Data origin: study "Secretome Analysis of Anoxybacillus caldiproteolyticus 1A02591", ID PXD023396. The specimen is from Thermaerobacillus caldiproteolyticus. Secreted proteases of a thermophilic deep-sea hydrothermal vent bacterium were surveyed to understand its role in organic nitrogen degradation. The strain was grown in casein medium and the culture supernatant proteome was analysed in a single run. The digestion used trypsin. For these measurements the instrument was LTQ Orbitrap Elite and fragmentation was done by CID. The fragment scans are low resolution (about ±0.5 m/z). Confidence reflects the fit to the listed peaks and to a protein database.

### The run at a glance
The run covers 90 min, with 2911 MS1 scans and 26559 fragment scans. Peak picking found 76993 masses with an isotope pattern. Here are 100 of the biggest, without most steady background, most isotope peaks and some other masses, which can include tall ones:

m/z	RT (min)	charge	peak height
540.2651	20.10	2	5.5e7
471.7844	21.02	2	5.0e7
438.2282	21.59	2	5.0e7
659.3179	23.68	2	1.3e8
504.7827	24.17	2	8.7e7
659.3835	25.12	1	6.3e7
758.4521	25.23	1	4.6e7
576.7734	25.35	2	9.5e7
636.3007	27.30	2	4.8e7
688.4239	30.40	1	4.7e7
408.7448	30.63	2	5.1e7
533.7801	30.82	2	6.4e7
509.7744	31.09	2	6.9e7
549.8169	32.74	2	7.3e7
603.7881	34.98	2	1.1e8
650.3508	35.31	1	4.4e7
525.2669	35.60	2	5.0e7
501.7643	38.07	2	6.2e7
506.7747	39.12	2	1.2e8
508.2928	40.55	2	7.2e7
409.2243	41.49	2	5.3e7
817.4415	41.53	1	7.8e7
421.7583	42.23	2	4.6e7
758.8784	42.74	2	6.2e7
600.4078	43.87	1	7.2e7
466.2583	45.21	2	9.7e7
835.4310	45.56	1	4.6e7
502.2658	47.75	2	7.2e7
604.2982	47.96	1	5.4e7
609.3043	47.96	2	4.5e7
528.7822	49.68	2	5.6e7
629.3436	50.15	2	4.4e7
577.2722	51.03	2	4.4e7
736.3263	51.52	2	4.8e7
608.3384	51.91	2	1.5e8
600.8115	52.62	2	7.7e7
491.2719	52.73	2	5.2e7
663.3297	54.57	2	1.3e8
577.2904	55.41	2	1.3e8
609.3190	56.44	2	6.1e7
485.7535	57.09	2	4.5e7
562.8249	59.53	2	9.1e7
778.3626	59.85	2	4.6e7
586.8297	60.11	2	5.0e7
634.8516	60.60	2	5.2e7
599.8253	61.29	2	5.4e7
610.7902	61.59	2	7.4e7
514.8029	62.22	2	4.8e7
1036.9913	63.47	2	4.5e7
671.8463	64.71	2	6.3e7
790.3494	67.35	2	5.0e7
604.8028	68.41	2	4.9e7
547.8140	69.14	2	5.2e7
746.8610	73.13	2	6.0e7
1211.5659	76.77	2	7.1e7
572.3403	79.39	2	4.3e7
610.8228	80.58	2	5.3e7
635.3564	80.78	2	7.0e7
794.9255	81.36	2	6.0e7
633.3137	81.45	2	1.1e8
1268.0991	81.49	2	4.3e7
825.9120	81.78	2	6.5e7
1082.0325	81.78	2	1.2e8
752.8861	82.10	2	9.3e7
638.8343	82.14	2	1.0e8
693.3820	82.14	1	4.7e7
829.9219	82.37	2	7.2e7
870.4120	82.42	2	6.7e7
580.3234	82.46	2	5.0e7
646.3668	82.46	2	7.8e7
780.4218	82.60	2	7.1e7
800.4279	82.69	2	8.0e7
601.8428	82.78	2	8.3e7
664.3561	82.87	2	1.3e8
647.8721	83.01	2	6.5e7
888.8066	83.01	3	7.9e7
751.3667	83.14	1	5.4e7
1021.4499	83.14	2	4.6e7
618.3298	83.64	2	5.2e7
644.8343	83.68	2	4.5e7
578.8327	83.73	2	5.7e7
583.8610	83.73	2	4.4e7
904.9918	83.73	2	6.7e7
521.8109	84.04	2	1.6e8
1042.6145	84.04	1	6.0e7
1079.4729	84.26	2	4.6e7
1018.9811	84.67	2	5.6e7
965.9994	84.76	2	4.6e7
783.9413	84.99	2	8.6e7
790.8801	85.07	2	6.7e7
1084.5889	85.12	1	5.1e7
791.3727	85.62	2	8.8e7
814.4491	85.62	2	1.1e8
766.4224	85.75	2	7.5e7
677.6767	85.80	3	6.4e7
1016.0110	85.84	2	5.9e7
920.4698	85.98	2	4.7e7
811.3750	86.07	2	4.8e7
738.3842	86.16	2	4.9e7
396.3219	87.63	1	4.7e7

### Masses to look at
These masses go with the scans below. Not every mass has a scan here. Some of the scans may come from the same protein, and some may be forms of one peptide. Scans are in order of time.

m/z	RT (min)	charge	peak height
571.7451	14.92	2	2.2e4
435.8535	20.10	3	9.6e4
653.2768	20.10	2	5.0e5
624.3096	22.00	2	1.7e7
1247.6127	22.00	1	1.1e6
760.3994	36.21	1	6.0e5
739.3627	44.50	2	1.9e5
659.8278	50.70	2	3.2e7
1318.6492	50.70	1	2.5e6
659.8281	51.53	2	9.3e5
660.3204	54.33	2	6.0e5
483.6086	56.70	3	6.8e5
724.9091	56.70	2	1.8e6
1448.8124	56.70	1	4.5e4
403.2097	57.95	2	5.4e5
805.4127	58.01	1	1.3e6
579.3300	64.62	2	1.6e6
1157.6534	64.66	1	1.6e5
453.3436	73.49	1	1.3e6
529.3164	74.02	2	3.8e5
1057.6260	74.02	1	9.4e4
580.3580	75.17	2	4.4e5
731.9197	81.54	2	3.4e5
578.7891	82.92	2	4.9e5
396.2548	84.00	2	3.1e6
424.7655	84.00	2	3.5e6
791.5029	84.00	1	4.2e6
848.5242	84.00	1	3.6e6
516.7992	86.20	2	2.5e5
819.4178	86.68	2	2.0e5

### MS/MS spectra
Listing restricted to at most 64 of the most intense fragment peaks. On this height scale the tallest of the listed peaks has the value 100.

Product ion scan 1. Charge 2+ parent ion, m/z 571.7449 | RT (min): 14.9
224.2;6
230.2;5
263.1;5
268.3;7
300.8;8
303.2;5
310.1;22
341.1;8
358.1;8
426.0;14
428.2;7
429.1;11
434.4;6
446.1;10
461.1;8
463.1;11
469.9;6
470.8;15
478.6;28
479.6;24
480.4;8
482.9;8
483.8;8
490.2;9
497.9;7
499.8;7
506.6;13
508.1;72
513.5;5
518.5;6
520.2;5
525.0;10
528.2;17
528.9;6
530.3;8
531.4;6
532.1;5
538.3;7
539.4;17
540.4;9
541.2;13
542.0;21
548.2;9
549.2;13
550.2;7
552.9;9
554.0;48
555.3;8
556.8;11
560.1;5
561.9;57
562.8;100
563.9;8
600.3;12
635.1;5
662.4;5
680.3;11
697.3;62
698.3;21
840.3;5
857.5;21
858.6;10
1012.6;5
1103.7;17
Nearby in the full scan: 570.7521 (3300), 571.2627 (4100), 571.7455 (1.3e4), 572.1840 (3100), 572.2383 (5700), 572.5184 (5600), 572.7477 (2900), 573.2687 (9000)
Putative IDs: {"SPTC[Carbamidomethyl]PHC[Carbamidomethyl]QR": 0.99}
From: Thioredoxin-related protein (HNR31_001488, A0A7V9Z620, Thermaerobacillus caldiproteolyticus)
Interpreted peaks: b3-H2O (268.3), y4²⁺ (300.8), y2 (303.2), b4-H2O (428.2), b4 (446.1), y3 (463.1), y8²⁺ (528.2), parent-H2O²⁺ (562.8), y4 (600.3), b6-H2O (662.4), b6 (680.3), y5 (697.3), y5 13C (698.3), y6 (857.5), y6 13C (858.6)

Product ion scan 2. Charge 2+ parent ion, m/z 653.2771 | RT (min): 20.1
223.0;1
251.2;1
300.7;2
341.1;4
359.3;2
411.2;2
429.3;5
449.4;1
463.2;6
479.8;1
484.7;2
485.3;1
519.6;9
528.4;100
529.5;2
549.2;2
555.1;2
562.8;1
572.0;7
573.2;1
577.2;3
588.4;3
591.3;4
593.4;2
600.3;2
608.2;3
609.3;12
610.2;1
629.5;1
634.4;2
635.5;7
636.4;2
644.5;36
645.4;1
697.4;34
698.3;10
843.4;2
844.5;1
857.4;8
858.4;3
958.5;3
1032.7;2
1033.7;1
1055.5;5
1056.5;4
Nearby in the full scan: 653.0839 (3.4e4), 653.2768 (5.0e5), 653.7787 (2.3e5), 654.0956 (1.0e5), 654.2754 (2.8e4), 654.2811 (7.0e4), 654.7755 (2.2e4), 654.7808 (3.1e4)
Relative to scan 1, this peptide measures about 163.06 Da heavier. Shared peaks include scan 1's y3, y4, y5, y6 and y8²⁺. Moved by the same mass: scan 1's b4 to 609.3 (b5 here), b6 to 843.4 (b7 here).
Putative IDs: {"YSPTC[Carbamidomethyl]PHC[Carbamidomethyl]QR": 0.99}
From: Thioredoxin-related protein (HNR31_001488, A0A7V9Z620, Thermaerobacillus caldiproteolyticus)
Interpreted peaks: y6²⁺ (429.3), y3 (463.2), y8-H2O²⁺ (519.6), y8²⁺ (528.4), y9²⁺ (572.0), b5-H2O (591.3), y4 (600.3), b5 (609.3), b5 13C (610.2), parent-H2O²⁺ (644.5), y5 (697.4), y5 13C (698.3), b7 (843.4), b7 13C (844.5), y6 (857.4), y6 13C (858.4), y7 (958.5), y8 (1055.5), y8 13C (1056.5)

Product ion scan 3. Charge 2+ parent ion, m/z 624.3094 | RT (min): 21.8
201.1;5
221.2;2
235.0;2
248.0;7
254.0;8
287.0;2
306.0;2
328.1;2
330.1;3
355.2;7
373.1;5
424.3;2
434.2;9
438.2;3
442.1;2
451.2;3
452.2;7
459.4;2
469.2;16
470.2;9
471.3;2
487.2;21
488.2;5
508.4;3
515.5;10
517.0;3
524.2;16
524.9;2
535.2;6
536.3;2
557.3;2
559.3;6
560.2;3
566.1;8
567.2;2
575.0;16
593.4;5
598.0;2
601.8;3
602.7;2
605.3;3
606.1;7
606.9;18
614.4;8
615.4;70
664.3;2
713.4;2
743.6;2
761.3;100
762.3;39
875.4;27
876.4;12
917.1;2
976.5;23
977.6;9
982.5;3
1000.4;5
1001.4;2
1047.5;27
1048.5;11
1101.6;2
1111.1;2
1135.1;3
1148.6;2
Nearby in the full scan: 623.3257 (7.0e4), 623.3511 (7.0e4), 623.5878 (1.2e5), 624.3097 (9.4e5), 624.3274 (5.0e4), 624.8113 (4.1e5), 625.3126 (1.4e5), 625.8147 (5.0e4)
Putative IDs: {"VTATNPETGETK": 0.99}
From: Aconitate hydratase (HNR31_003237, A0A7V9Z9G2, Thermaerobacillus caldiproteolyticus)
Interpreted peaks: b2 (201.1), y2 (248.0), b3-H2O (254.0), b4-H2O (355.2), b4 (373.1), y4 (434.2), y8²⁺ (438.2), b5-H2O (469.2), b5 (487.2), b5 13C (488.2), y10²⁺ (524.2), y5 (535.2), y5 13C (536.3), y11²⁺ (575.0), parent-H2O²⁺ (615.4), y6 (664.3), y7 (761.3), y7 13C (762.3), y8 (875.4), y8 13C (876.4), y9 (976.5), y9 13C (977.6), b10-H2O (982.5), b10 (1000.4), b10 13C (1001.4), y10 (1047.5), y10 13C (1048.5), b11 (1101.6), y11 (1148.6)

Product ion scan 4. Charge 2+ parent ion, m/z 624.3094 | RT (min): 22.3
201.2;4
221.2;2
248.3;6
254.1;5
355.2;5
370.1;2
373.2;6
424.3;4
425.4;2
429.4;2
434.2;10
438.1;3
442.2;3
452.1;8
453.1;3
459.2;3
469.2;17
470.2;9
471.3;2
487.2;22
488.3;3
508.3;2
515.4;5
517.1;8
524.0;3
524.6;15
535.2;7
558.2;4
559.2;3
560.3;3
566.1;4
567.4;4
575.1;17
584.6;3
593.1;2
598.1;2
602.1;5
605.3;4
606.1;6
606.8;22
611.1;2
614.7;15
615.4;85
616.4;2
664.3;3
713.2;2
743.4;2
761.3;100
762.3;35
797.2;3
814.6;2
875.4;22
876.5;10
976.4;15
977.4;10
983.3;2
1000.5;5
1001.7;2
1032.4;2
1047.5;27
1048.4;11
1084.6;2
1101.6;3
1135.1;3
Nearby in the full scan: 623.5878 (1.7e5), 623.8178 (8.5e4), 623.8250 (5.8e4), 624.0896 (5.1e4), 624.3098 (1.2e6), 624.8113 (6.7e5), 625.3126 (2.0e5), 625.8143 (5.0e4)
The same precursor as scan 3. The peaks in common include that scan's y5, y6, y7, y8, y9, y10, y10²⁺ and y11²⁺.
Putative IDs: {"VTATNPETGETK": 0.99}
From: Aconitate hydratase (HNR31_003237, A0A7V9Z9G2, Thermaerobacillus caldiproteolyticus)
Interpreted peaks: b2 (201.2), y2 (248.3), b3-H2O (254.1), b4-H2O (355.2), b4 (373.2), y4 (434.2), a5 (459.2), b5-H2O (469.2), b5 (487.2), b5 13C (488.3), y10²⁺ (524.6), y5 (535.2), y11²⁺ (575.1), parent-H2O²⁺ (615.4), y6 (664.3), b7 (713.2), y7 (761.3), y7 13C (762.3), y8 (875.4), y8 13C (876.5), y9 (976.4), y9 13C (977.4), b10-NH3 (983.3), b10 (1000.5), y10 (1047.5), y10 13C (1048.4), b11 (1101.6)

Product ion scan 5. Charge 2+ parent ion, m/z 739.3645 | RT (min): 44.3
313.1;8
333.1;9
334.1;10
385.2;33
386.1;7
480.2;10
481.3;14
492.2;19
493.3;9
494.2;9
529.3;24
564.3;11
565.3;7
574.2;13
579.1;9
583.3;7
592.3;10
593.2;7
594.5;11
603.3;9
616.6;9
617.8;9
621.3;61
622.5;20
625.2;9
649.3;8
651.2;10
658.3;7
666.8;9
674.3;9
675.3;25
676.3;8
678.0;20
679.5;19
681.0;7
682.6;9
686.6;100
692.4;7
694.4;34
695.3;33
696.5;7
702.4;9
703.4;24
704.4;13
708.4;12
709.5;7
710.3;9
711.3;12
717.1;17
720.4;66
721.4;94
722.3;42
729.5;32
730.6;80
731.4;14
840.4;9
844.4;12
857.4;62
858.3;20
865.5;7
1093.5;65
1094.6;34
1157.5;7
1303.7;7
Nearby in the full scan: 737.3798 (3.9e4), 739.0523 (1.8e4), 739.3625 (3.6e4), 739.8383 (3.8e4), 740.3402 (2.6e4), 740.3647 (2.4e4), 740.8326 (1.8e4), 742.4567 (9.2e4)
Putative IDs: {"RIDGYHDEAVFR": 0.45}
From: Thioredoxin-related protein (HNR31_001488, A0A7V9Z620, Thermaerobacillus caldiproteolyticus), if the peptide is right
Interpreted peaks: b3 (385.2), b3 13C (386.1), y4 (492.2), b9²⁺ (529.3), y5-H2O (603.3), y5 (621.3), y5 13C (622.5), parent-H2O²⁺ (730.6), b7-NH3 (840.4), b7 (857.4), b7 13C (858.3), y9 (1093.5), y9 13C (1094.6)

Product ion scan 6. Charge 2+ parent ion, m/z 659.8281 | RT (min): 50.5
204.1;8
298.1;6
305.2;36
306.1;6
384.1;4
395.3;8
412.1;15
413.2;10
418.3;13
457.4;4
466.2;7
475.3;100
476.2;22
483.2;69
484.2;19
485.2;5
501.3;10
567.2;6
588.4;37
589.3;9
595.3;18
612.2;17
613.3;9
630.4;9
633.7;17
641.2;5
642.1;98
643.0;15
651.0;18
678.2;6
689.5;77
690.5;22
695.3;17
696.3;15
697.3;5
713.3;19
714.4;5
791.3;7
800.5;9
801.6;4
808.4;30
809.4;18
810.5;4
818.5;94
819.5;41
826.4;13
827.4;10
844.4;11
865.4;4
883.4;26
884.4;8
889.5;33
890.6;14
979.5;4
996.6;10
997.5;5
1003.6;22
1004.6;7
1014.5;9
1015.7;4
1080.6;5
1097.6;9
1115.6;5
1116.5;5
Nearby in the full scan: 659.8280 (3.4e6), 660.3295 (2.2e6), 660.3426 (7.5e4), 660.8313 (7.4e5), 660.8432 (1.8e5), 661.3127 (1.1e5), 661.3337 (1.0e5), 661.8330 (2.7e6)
Putative IDs: {"EGENAETLGLTGK": 0.99}
From: Aconitate hydratase (HNR31_003237, A0A7V9Z9G2, Thermaerobacillus caldiproteolyticus)
Interpreted peaks: y2 (204.1), b3-H2O (298.1), y3 (305.2), b4-H2O (412.1), y4 (418.3), y5-H2O (457.4), y5 (475.3), y5 13C (476.2), b5-H2O (483.2), b5 (501.3), y6 (588.4), y6 13C (589.3), y12²⁺ (595.3), b6-H2O (612.2), b6 (630.4), parent-H2O²⁺ (651.0), y7 (689.5), y7 13C (690.5), b7-H2O (713.3), y8-H2O (800.5), y8-H2O 13C (801.6), y8 (818.5), y8 13C (819.5), b8-H2O (826.4), b8 (844.4), b9-H2O (883.4), b9-H2O 13C (884.4), y9 (889.5), y9 13C (890.6), y10 (1003.6), y10 13C (1004.6), b10 (1014.5), b10 13C (1015.7), b11-H2O (1097.6)

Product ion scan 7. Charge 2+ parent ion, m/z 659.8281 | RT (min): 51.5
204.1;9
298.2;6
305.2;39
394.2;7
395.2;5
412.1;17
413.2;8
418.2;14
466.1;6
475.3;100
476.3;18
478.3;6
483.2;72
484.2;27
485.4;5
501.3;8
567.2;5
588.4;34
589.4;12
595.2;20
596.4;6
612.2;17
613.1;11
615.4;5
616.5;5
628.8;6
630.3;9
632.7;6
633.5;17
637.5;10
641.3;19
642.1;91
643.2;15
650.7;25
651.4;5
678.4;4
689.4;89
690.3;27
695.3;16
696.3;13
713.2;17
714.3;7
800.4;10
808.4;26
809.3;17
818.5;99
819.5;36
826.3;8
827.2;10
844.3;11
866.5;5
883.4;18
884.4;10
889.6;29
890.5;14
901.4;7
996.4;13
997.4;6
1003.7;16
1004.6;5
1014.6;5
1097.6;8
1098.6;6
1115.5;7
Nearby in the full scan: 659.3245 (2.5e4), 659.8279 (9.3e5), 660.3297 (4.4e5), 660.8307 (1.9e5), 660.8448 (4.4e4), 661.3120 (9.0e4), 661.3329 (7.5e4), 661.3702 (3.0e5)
The same precursor as scan 6. Recurring here: that scan's y3, y4, y5, y6, y7, y8, y9 and y12²⁺.
Putative IDs: {"EGENAETLGLTGK": 0.99}
From: Aconitate hydratase (HNR31_003237, A0A7V9Z9G2, Thermaerobacillus caldiproteolyticus)
Interpreted peaks: y2 (204.1), b3-H2O (298.2), y3 (305.2), b4-H2O (412.1), y4 (418.2), y5 (475.3), y5 13C (476.3), b5-H2O (483.2), b5 (501.3), y6 (588.4), y6 13C (589.4), y12²⁺ (595.2), b6-H2O (612.2), b6 (630.3), parent-H2O²⁺ (650.7), y7 (689.4), y7 13C (690.3), b7-H2O (713.2), y8-H2O (800.4), y8 (818.5), y8 13C (819.5), b8-H2O (826.3), b8 (844.3), b9-H2O (883.4), b9-H2O 13C (884.4), y9 (889.6), y9 13C (890.5), b9 (901.4), b10-H2O (996.4), b10 (1014.6), b11-H2O (1097.6)

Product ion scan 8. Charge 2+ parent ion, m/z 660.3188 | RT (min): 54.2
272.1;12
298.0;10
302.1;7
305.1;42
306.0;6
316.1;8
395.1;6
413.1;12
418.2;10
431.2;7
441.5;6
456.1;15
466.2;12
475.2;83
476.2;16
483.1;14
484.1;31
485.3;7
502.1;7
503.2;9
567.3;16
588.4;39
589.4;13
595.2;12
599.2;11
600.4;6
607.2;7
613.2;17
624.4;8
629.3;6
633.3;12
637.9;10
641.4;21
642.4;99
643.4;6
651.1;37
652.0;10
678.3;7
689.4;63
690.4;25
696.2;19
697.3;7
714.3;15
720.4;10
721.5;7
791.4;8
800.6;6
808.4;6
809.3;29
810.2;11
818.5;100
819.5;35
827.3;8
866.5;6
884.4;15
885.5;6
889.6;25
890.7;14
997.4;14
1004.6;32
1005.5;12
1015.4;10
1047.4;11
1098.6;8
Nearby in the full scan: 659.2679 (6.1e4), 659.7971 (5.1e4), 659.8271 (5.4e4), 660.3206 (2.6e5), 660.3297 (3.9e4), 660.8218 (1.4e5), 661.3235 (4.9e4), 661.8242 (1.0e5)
Relative to scan 6, the neutral mass is about 0.98 Da heavier. Recurring here: that scan's y3, y4, y5, y6, y7, y8 and y9.
Putative IDs: {"EGEN[Deamidated]AETLGLTGK": 0.99}
From: Aconitate hydratase (HNR31_003237, A0A7V9Z9G2, Thermaerobacillus caldiproteolyticus)
Interpreted peaks: y3 (305.1), b3 (316.1), b4-H2O (413.1), y4 (418.2), b4 (431.2), y5 (475.2), y5 13C (476.2), b5-H2O (484.1), b5-H2O 13C (485.3), b5 (502.1), y11²⁺ (567.3), y6 (588.4), y6 13C (589.4), b6-H2O (613.2), parent-H2O²⁺ (651.1), y7 (689.4), y7 13C (690.4), b7-H2O (714.3), y8 (818.5), y8 13C (819.5), b8-H2O (827.3), b9-H2O (884.4), y9 (889.6), y9 13C (890.7), b10-H2O (997.4), y10 (1004.6), y10 13C (1005.5), b10 (1015.4), b11-H2O (1098.6)

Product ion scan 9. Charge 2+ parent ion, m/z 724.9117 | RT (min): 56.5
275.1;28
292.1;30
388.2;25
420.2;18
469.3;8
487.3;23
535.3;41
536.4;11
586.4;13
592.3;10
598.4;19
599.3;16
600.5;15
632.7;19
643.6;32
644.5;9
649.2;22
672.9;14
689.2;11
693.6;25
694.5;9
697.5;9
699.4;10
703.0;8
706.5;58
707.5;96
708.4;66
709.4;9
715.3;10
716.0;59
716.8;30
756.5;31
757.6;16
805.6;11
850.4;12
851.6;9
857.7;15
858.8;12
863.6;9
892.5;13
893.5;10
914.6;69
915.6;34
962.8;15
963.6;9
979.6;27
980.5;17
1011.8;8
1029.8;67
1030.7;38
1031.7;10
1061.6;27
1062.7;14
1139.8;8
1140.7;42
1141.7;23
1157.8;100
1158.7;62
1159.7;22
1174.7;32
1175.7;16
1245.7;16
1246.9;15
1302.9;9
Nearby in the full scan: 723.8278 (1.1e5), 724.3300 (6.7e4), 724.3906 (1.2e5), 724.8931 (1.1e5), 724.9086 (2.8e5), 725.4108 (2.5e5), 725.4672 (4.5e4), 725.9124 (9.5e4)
Putative IDs: {"YKQDGTGLVVIAGK": 0.99}
From: Aconitate hydratase (HNR31_003237, A0A7V9Z9G2, Thermaerobacillus caldiproteolyticus)
Interpreted peaks: y3 or b2-NH3 (275.1), b2 (292.1), y4 (388.2), b3 (420.2), y5 (487.3), b4 (535.3), b4 13C (536.4), y6 (586.4), b5 (592.3), y13²⁺ (643.6), b6 (693.6), b6 13C (694.5), y7 (699.4), parent-H2O²⁺ (716.0), y8 (756.5), y8 13C (757.6), y9 (857.7), b8 (863.6), y10 (914.6), y10 13C (915.6), y11 (1029.8), y11 13C (1030.7), b10 (1061.6), b10 13C (1062.7), y12 (1157.8), y12 13C (1158.7), b11 (1174.7), b11 13C (1175.7), b12 (1245.7), b13 (1302.9)

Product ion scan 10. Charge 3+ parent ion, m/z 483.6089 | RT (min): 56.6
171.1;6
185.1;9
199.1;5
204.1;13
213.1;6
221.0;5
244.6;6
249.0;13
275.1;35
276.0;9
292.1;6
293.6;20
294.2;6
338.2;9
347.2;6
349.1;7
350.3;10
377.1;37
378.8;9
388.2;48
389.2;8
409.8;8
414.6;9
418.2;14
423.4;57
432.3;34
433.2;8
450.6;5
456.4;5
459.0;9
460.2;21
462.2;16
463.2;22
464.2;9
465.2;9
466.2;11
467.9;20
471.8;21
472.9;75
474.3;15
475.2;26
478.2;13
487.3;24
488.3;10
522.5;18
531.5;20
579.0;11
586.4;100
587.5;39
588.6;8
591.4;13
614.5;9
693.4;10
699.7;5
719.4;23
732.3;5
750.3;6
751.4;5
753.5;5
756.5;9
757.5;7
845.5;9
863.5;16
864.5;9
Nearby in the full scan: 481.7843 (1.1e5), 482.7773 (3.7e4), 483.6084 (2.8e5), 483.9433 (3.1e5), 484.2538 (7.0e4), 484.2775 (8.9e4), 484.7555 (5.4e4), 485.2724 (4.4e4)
The same neutral mass as scan 9, in a different charge state and at about the same time. Shared peaks include that scan's b2, b6, b8, y4, y5, y6 and y8.
Putative IDs: {"YKQDGTGLVVIAGK": 0.99}
From: Aconitate hydratase (HNR31_003237, A0A7V9Z9G2, Thermaerobacillus caldiproteolyticus)
Interpreted peaks: y2 (204.1), y3 (275.1), b2 (292.1), b6²⁺ (347.2), y7²⁺ (350.3), y8²⁺ (378.8), y4 (388.2), y4 13C (389.2), b8-H2O²⁺ or y13-H2O³⁺ (423.4), b8²⁺ (432.3), b9-H2O²⁺ (472.9), y5 (487.3), y5 13C (488.3), b10²⁺ (531.5), y6 (586.4), y6 13C (587.5), b12-H2O²⁺ (614.5), b6 (693.4), b7-H2O (732.3), b7 (750.3), y8 (756.5), b8 (863.5), b8 13C (864.5)

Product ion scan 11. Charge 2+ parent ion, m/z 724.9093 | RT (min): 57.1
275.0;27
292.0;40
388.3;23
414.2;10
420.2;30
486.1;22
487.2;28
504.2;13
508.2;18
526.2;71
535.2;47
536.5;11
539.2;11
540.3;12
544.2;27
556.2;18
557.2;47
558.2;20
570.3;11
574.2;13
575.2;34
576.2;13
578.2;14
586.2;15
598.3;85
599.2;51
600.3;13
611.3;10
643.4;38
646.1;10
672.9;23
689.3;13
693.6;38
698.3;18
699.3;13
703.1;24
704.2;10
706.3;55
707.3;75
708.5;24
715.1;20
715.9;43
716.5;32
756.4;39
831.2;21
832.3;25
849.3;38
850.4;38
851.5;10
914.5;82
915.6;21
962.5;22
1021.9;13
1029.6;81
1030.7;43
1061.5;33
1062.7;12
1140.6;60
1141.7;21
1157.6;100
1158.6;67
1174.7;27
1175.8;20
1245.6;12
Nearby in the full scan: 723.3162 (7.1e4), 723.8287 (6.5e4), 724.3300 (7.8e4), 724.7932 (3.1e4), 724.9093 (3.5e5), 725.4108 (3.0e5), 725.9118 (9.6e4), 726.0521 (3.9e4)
Same neutral mass as scan 10, in a different charge state and at about the same time. Shared peaks include that scan's b2, y4, y5, y6 and y8.
Putative IDs: {"YKQDGTGLVVIAGK": 0.99}
From: Aconitate hydratase (HNR31_003237, A0A7V9Z9G2, Thermaerobacillus caldiproteolyticus)
Interpreted peaks: b2-NH3 or y3 (275.0), b2 (292.0), y4 (388.3), b3 (420.2), y5 (487.2), b4 (535.2), b5-H2O (574.2), b5-NH3 (575.2), b5-NH3 13C (576.2), y6 (586.2), y13²⁺ (643.4), parent-H2O²⁺ (715.9), y8 (756.4), y10 (914.5), y10 13C (915.6), b9 (962.5), y11 (1029.6), y11 13C (1030.7), b10 (1061.5), y12 (1157.6), y12 13C (1158.6), b11 (1174.7), b11 13C (1175.8), b12 (1245.6)

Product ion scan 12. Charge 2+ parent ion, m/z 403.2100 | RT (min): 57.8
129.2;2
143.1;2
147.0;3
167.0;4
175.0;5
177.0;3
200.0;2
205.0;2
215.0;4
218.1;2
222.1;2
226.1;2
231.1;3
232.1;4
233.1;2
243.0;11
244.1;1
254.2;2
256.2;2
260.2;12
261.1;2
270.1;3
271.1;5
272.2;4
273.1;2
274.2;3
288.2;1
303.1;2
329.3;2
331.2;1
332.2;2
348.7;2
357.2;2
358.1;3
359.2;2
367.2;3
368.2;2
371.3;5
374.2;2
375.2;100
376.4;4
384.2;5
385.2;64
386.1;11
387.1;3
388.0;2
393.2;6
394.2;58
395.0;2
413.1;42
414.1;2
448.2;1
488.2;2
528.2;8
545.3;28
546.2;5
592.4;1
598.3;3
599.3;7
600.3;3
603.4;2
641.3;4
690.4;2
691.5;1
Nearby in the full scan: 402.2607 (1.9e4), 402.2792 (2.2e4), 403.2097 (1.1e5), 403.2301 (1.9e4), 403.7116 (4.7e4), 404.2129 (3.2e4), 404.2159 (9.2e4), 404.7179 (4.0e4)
Putative IDs: {"EMGIDLK": 0.99}
From: Thioredoxin-related protein (HNR31_001488, A0A7V9Z620, Thermaerobacillus caldiproteolyticus)
Interpreted peaks: y1 (147.0), b2-H2O (243.0), y2 (260.2), y3-NH3 (358.1), y3 (375.2), y3 13C (376.4), parent-H2O²⁺ (394.2), b4-H2O (413.1), b4-H2O 13C (414.1), b5-H2O (528.2), y5 (545.3), b5 (546.2), b6-H2O (641.3)

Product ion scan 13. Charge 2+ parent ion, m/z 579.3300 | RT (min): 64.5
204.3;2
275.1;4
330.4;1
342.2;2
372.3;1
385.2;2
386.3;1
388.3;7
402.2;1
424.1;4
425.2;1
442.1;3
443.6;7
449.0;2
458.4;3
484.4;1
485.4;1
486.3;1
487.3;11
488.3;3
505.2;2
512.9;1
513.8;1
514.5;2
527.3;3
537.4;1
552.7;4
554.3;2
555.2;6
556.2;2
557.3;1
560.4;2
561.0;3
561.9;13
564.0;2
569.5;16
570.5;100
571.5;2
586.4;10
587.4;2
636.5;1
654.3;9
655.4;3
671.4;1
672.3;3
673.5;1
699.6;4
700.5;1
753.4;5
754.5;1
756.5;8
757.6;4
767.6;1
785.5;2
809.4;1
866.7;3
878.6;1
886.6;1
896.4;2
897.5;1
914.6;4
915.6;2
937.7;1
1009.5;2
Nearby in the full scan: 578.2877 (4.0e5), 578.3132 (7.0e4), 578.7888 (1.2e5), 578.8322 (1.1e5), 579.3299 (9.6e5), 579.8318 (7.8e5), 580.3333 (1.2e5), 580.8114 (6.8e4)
Compared with scan 11, this peptide measures about 291.16 Da lighter. The peaks in common include that scan's y4, y5, y6, y8 and y10.
Putative IDs: {"QDGTGLVVIAGK": 0.99}
From: Aconitate hydratase (HNR31_003237, A0A7V9Z9G2, Thermaerobacillus caldiproteolyticus)
Interpreted peaks: y2 (204.3), y3 (275.1), y4 (388.3), b5-NH3 (442.1), y5 (487.3), y5 13C (488.3), b6-NH3 (555.2), b6-NH3 13C (556.2), y6-NH3 (569.5), parent-H2O²⁺ (570.5), y6 (586.4), y6 13C (587.4), b7-NH3 (654.3), b7-NH3 13C (655.4), y7 (699.6), y7 13C (700.5), b8-NH3 (753.4), b8-NH3 13C (754.5), y8 (756.5), y8 13C (757.6), y10 (914.6), y10 13C (915.6)

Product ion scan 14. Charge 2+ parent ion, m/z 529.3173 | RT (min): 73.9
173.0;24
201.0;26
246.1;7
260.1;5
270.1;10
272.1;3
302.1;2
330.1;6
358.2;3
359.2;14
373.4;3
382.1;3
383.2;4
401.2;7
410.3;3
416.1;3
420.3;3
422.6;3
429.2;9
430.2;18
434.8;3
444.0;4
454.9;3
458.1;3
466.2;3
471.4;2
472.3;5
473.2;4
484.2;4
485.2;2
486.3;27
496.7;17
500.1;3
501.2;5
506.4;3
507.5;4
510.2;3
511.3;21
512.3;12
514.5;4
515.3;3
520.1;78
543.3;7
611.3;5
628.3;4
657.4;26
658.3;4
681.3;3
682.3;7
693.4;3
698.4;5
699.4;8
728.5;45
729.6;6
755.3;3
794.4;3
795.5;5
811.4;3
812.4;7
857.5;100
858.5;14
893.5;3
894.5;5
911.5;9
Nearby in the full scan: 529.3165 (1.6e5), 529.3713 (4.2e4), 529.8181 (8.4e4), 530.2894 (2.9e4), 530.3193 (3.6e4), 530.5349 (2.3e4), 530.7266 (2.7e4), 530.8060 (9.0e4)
Putative IDs: {"SLEANIALVK": 0.99}
From: Pseudouridine-5'-phosphate glycosidase (psuG, A0A7W0BZ63, Thermaerobacillus caldiproteolyticus)
Interpreted peaks: a2 (173.0), b2 (201.0), y2 (246.1), a3 (302.1), b3 (330.1), y3 (359.2), b4-H2O (383.2), b4 (401.2), y8²⁺ (429.2), y4 (430.2), y9²⁺ (486.3), parent-H2O²⁺ (520.1), y5 (543.3), b6-NH3 (611.3), b6 (628.3), y6 (657.4), y6 13C (658.3), b7-H2O (681.3), b7-NH3 (682.3), b7 (699.4), y7 (728.5), y7 13C (729.6), b8-H2O (794.4), b8 (812.4), y8 (857.5), y8 13C (858.5), b9-H2O (893.5), b9-NH3 (894.5), b9 (911.5)

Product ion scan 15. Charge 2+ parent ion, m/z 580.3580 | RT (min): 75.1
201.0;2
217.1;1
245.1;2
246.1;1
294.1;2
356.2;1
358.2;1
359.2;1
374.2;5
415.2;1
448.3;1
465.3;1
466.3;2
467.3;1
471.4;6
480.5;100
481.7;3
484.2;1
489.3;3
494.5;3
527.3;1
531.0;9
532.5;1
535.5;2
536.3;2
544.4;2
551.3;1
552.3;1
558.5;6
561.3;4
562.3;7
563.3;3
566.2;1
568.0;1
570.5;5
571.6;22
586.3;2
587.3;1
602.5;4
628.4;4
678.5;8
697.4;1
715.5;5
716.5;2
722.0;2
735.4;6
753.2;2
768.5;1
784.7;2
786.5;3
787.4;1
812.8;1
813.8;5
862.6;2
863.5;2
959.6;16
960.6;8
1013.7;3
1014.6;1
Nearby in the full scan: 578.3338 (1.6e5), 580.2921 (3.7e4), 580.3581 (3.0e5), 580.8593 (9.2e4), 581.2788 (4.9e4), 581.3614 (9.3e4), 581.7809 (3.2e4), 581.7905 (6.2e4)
Putative IDs: {"VTPFLLDKVK": 0.99}
From: Pseudouridine-5'-phosphate glycosidase (psuG, A0A7W0BZ63, Thermaerobacillus caldiproteolyticus)
Interpreted peaks: y3 (374.2), y8²⁺ (480.5), y4 (489.3), y9²⁺ (531.0), b5 (558.5), parent-H2O²⁺ (571.6), y5 (602.5), y6 (715.5), y6 13C (716.5), b7 (786.5), b7 13C (787.4), y8 (959.6), y8 13C (960.6), b9 (1013.7), b9 13C (1014.6)

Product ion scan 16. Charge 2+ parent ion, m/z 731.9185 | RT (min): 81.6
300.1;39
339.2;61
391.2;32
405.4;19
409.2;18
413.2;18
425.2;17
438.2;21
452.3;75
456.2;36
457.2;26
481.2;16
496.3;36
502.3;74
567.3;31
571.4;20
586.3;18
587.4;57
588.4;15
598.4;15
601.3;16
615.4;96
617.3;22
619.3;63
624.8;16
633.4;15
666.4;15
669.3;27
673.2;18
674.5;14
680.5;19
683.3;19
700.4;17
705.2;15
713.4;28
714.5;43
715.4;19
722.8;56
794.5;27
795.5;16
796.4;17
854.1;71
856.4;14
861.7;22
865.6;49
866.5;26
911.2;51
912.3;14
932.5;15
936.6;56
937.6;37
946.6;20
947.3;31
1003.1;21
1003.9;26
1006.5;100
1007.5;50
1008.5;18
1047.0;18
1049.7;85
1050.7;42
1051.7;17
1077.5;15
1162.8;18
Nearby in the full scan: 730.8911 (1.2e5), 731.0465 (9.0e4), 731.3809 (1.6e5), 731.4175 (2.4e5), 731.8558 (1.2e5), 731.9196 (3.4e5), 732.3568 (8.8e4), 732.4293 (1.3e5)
Putative IDs: {"NNAILAANIAAHLR with an M+1 precursor": 0.99}
From: Pseudouridine-5'-phosphate glycosidase (psuG, A0A7W0BZ63, Thermaerobacillus caldiproteolyticus)
Interpreted peaks: b3 (300.1), b4 (413.2), y3 (425.2), y4 (496.3), y5 (567.3), y13²⁺ (674.5), y6 (680.5), parent-H2O²⁺ (722.8), y7 (794.5), y7 13C (795.5), y8 (865.6), y8 13C (866.5), y9 (936.6), y9 13C (937.6), y10 (1049.7), y10 13C (1050.7), y11 (1162.8)

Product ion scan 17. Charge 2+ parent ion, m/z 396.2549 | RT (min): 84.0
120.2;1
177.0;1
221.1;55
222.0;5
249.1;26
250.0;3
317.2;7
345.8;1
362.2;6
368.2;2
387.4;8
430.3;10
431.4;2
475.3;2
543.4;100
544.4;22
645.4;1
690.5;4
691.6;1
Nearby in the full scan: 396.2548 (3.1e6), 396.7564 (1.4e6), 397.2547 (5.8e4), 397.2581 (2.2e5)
Putative IDs: {"TFLLGIK": 0.99}
From: Aconitate hydratase (HNR31_003237, A0A7V9Z9G2, Thermaerobacillus caldiproteolyticus)
Interpreted peaks: a2 (221.1), b2 (249.1), y3 (317.2), b3 (362.2), parent-H2O²⁺ (387.4), y4 (430.3), y4 13C (431.4), b4 (475.3), y5 (543.4), y5 13C (544.4), b6 (645.4), y6 (690.5), y6 13C (691.6)

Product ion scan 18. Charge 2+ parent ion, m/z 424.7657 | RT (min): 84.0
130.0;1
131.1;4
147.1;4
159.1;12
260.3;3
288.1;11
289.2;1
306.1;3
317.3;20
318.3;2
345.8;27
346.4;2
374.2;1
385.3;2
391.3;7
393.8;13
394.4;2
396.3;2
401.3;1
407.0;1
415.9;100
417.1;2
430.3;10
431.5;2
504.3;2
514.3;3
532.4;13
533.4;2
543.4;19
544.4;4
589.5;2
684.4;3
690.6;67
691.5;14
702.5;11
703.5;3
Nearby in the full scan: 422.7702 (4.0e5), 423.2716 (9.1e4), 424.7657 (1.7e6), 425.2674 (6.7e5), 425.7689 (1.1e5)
Against scan 17, the neutral mass is about 57.02 Da heavier. The two peak together, so the shorter may have broken off the longer in the ion source. The peaks in common include that scan's y3, y4, y5 and y6. Moved by the same mass: scan 17's b2 to 306.1 (b3 here), b4 to 532.4 (b5 here), b6 to 702.5 (b7 here).
Putative IDs: {"GTFLLGIK": 0.99}
From: Aconitate hydratase (HNR31_003237, A0A7V9Z9G2, Thermaerobacillus caldiproteolyticus)
Interpreted peaks: a2 (131.1), y1 (147.1), b2 (159.1), y2 (260.3), b3-H2O (288.1), b3 (306.1), y3 (317.3), y6²⁺ (345.8), a4 (391.3), b4-H2O (401.3), parent-H2O²⁺ (415.9), y4 (430.3), b5-H2O (514.3), b5 (532.4), b5 13C (533.4), y5 (543.4), y5 13C (544.4), b6 (589.5), b7-H2O (684.4), y6 (690.6), y6 13C (691.5), b7 (702.5), b7 13C (703.5)

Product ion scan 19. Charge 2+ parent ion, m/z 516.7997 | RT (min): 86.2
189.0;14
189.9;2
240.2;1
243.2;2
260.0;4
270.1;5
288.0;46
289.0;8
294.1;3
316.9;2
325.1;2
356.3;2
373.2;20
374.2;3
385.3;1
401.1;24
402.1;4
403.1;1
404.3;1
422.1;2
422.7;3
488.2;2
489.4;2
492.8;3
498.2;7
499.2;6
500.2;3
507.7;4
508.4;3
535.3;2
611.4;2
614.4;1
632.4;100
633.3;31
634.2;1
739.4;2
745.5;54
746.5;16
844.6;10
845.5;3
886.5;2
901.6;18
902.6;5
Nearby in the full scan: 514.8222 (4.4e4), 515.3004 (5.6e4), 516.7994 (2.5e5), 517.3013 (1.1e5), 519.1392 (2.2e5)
Putative IDs: {"MGVLPLQFK": 0.99}
From: Aconitate hydratase (HNR31_003237, A0A7V9Z9G2, Thermaerobacillus caldiproteolyticus)
Interpreted peaks: b2 (189.0), a3 (260.0), b3-H2O (270.1), b3 (288.0), y2 (294.1), y6²⁺ or a4 (373.2), b4 (401.1), b4 13C (402.1), y7²⁺ (422.7), b5 (498.2), parent-H2O²⁺ (507.7), b6 (611.4), y5 (632.4), y5 13C (633.3), b7 (739.4), y6 (745.5), y6 13C (746.5), y7 (844.6), y7 13C (845.5), b8 (886.5), y8 (901.6), y8 13C (902.6)

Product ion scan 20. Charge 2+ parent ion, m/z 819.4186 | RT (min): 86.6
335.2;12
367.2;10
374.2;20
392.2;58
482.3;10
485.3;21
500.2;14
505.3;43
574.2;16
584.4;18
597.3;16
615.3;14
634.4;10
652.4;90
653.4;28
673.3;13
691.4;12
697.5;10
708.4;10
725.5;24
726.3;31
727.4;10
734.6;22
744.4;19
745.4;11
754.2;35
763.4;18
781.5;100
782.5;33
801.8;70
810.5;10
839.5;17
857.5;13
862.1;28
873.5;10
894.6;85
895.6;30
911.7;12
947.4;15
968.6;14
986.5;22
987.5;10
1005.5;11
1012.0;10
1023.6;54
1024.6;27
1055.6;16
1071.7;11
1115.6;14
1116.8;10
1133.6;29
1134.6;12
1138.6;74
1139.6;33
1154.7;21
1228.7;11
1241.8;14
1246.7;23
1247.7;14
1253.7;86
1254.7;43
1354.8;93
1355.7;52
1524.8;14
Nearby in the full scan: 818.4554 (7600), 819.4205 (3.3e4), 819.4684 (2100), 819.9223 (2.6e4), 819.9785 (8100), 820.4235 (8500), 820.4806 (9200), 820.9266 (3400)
Putative IDs: {"IGLTDDELEFLGTSK": 0.99}
From: Pseudouridine-5'-phosphate glycosidase (psuG, A0A7W0BZ63, Thermaerobacillus caldiproteolyticus)
Interpreted peaks: y3 (335.2), y4 (392.2), b5-H2O (482.3), b5 (500.2), y5 (505.3), b6-H2O (597.3), b6 (615.3), y6-H2O (634.4), y6 (652.4), y6 13C (653.4), b7-H2O (726.3), b7-H2O 13C (727.4), y13²⁺ (734.6), b7 (744.4), b7 13C (745.4), y7 (781.5), y7 13C (782.5), parent-H2O²⁺ (810.5), b8-H2O (839.5), b8 (857.5), y8 (894.6), y8 13C (895.6), b9-H2O (968.6), b9 (986.5), b9 13C (987.5), y9 (1023.6), y9 13C (1024.6), b10-H2O (1115.6), b10-H2O 13C (1116.8), b10 (1133.6), b10 13C (1134.6), y10 (1138.6), y10 13C (1139.6), b11-H2O (1228.7), b11 (1246.7), b11 13C (1247.7), y11 (1253.7), y11 13C (1254.7), y12 (1354.8), y12 13C (1355.7), y14 (1524.8)

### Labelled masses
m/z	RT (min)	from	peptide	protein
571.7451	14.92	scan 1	SPTC[Carbamidomethyl]PHC[Carbamidomethyl]QR	Thioredoxin-related protein (A0A7V9Z620)
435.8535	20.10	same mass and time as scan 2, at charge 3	YSPTC[Carbamidomethyl]PHC[Carbamidomethyl]QR	Thioredoxin-related protein (A0A7V9Z620)
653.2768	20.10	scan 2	YSPTC[Carbamidomethyl]PHC[Carbamidomethyl]QR	Thioredoxin-related protein (A0A7V9Z620)
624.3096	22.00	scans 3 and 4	VTATNPETGETK	Aconitate hydratase (A0A7V9Z9G2)
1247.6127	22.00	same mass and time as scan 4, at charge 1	VTATNPETGETK	Aconitate hydratase (A0A7V9Z9G2)
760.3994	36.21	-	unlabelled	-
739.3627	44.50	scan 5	RIDGYHDEAVFR (only a guess)	Thioredoxin-related protein (A0A7V9Z620), if the peptide is right
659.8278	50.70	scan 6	EGENAETLGLTGK	Aconitate hydratase (A0A7V9Z9G2)
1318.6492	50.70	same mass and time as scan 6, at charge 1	EGENAETLGLTGK	Aconitate hydratase (A0A7V9Z9G2)
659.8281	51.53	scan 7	EGENAETLGLTGK	Aconitate hydratase (A0A7V9Z9G2)
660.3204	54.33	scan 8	EGEN[Deamidated]AETLGLTGK	Aconitate hydratase (A0A7V9Z9G2)
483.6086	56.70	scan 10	YKQDGTGLVVIAGK	Aconitate hydratase (A0A7V9Z9G2)
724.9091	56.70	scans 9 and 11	YKQDGTGLVVIAGK	Aconitate hydratase (A0A7V9Z9G2)
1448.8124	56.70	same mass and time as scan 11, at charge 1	YKQDGTGLVVIAGK	Aconitate hydratase (A0A7V9Z9G2)
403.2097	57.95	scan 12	EMGIDLK	Thioredoxin-related protein (A0A7V9Z620)
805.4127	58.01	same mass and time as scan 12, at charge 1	EMGIDLK	Thioredoxin-related protein (A0A7V9Z620)
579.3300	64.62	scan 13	QDGTGLVVIAGK	Aconitate hydratase (A0A7V9Z9G2)
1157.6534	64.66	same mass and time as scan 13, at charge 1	QDGTGLVVIAGK	Aconitate hydratase (A0A7V9Z9G2)
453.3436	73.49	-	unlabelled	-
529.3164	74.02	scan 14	SLEANIALVK	psuG
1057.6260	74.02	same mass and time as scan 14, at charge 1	SLEANIALVK	psuG
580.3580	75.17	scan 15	VTPFLLDKVK	psuG
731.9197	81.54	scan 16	NNAILAANIAAHLR with an M+1 precursor	psuG
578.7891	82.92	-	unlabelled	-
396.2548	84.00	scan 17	TFLLGIK	Aconitate hydratase (A0A7V9Z9G2)
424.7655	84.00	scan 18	GTFLLGIK	Aconitate hydratase (A0A7V9Z9G2)
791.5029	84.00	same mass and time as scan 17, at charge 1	TFLLGIK	Aconitate hydratase (A0A7V9Z9G2)
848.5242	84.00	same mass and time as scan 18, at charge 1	GTFLLGIK	Aconitate hydratase (A0A7V9Z9G2)
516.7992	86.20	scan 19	MGVLPLQFK	Aconitate hydratase (A0A7V9Z9G2)
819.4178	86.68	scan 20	IGLTDDELEFLGTSK	psuG

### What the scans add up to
- Scans 1, 2 and 12: 3 peptides of Thioredoxin-related protein (HNR31_001488, A0A7V9Z620, Thermaerobacillus caldiproteolyticus). These scans cover residues 77-86 and 97-103 of its 155 residues. Scan 5 may belong here too.
- Scans 3, 4, 6, 7, 8, 9, 10, 11, 13, 17, 18 and 19: 7 peptides of Aconitate hydratase (HNR31_003237, A0A7V9Z9G2, Thermaerobacillus caldiproteolyticus). These scans cover residues 767-780, 794-801, 819-840 and 859-870 of its 903 residues.
- Scans 14, 15, 16 and 20: 4 peptides of Pseudouridine-5'-phosphate glycosidase (psuG, A0A7W0BZ63, Thermaerobacillus caldiproteolyticus). These scans cover residues 70-84, 264-273 and 280-303 of its 303 residues.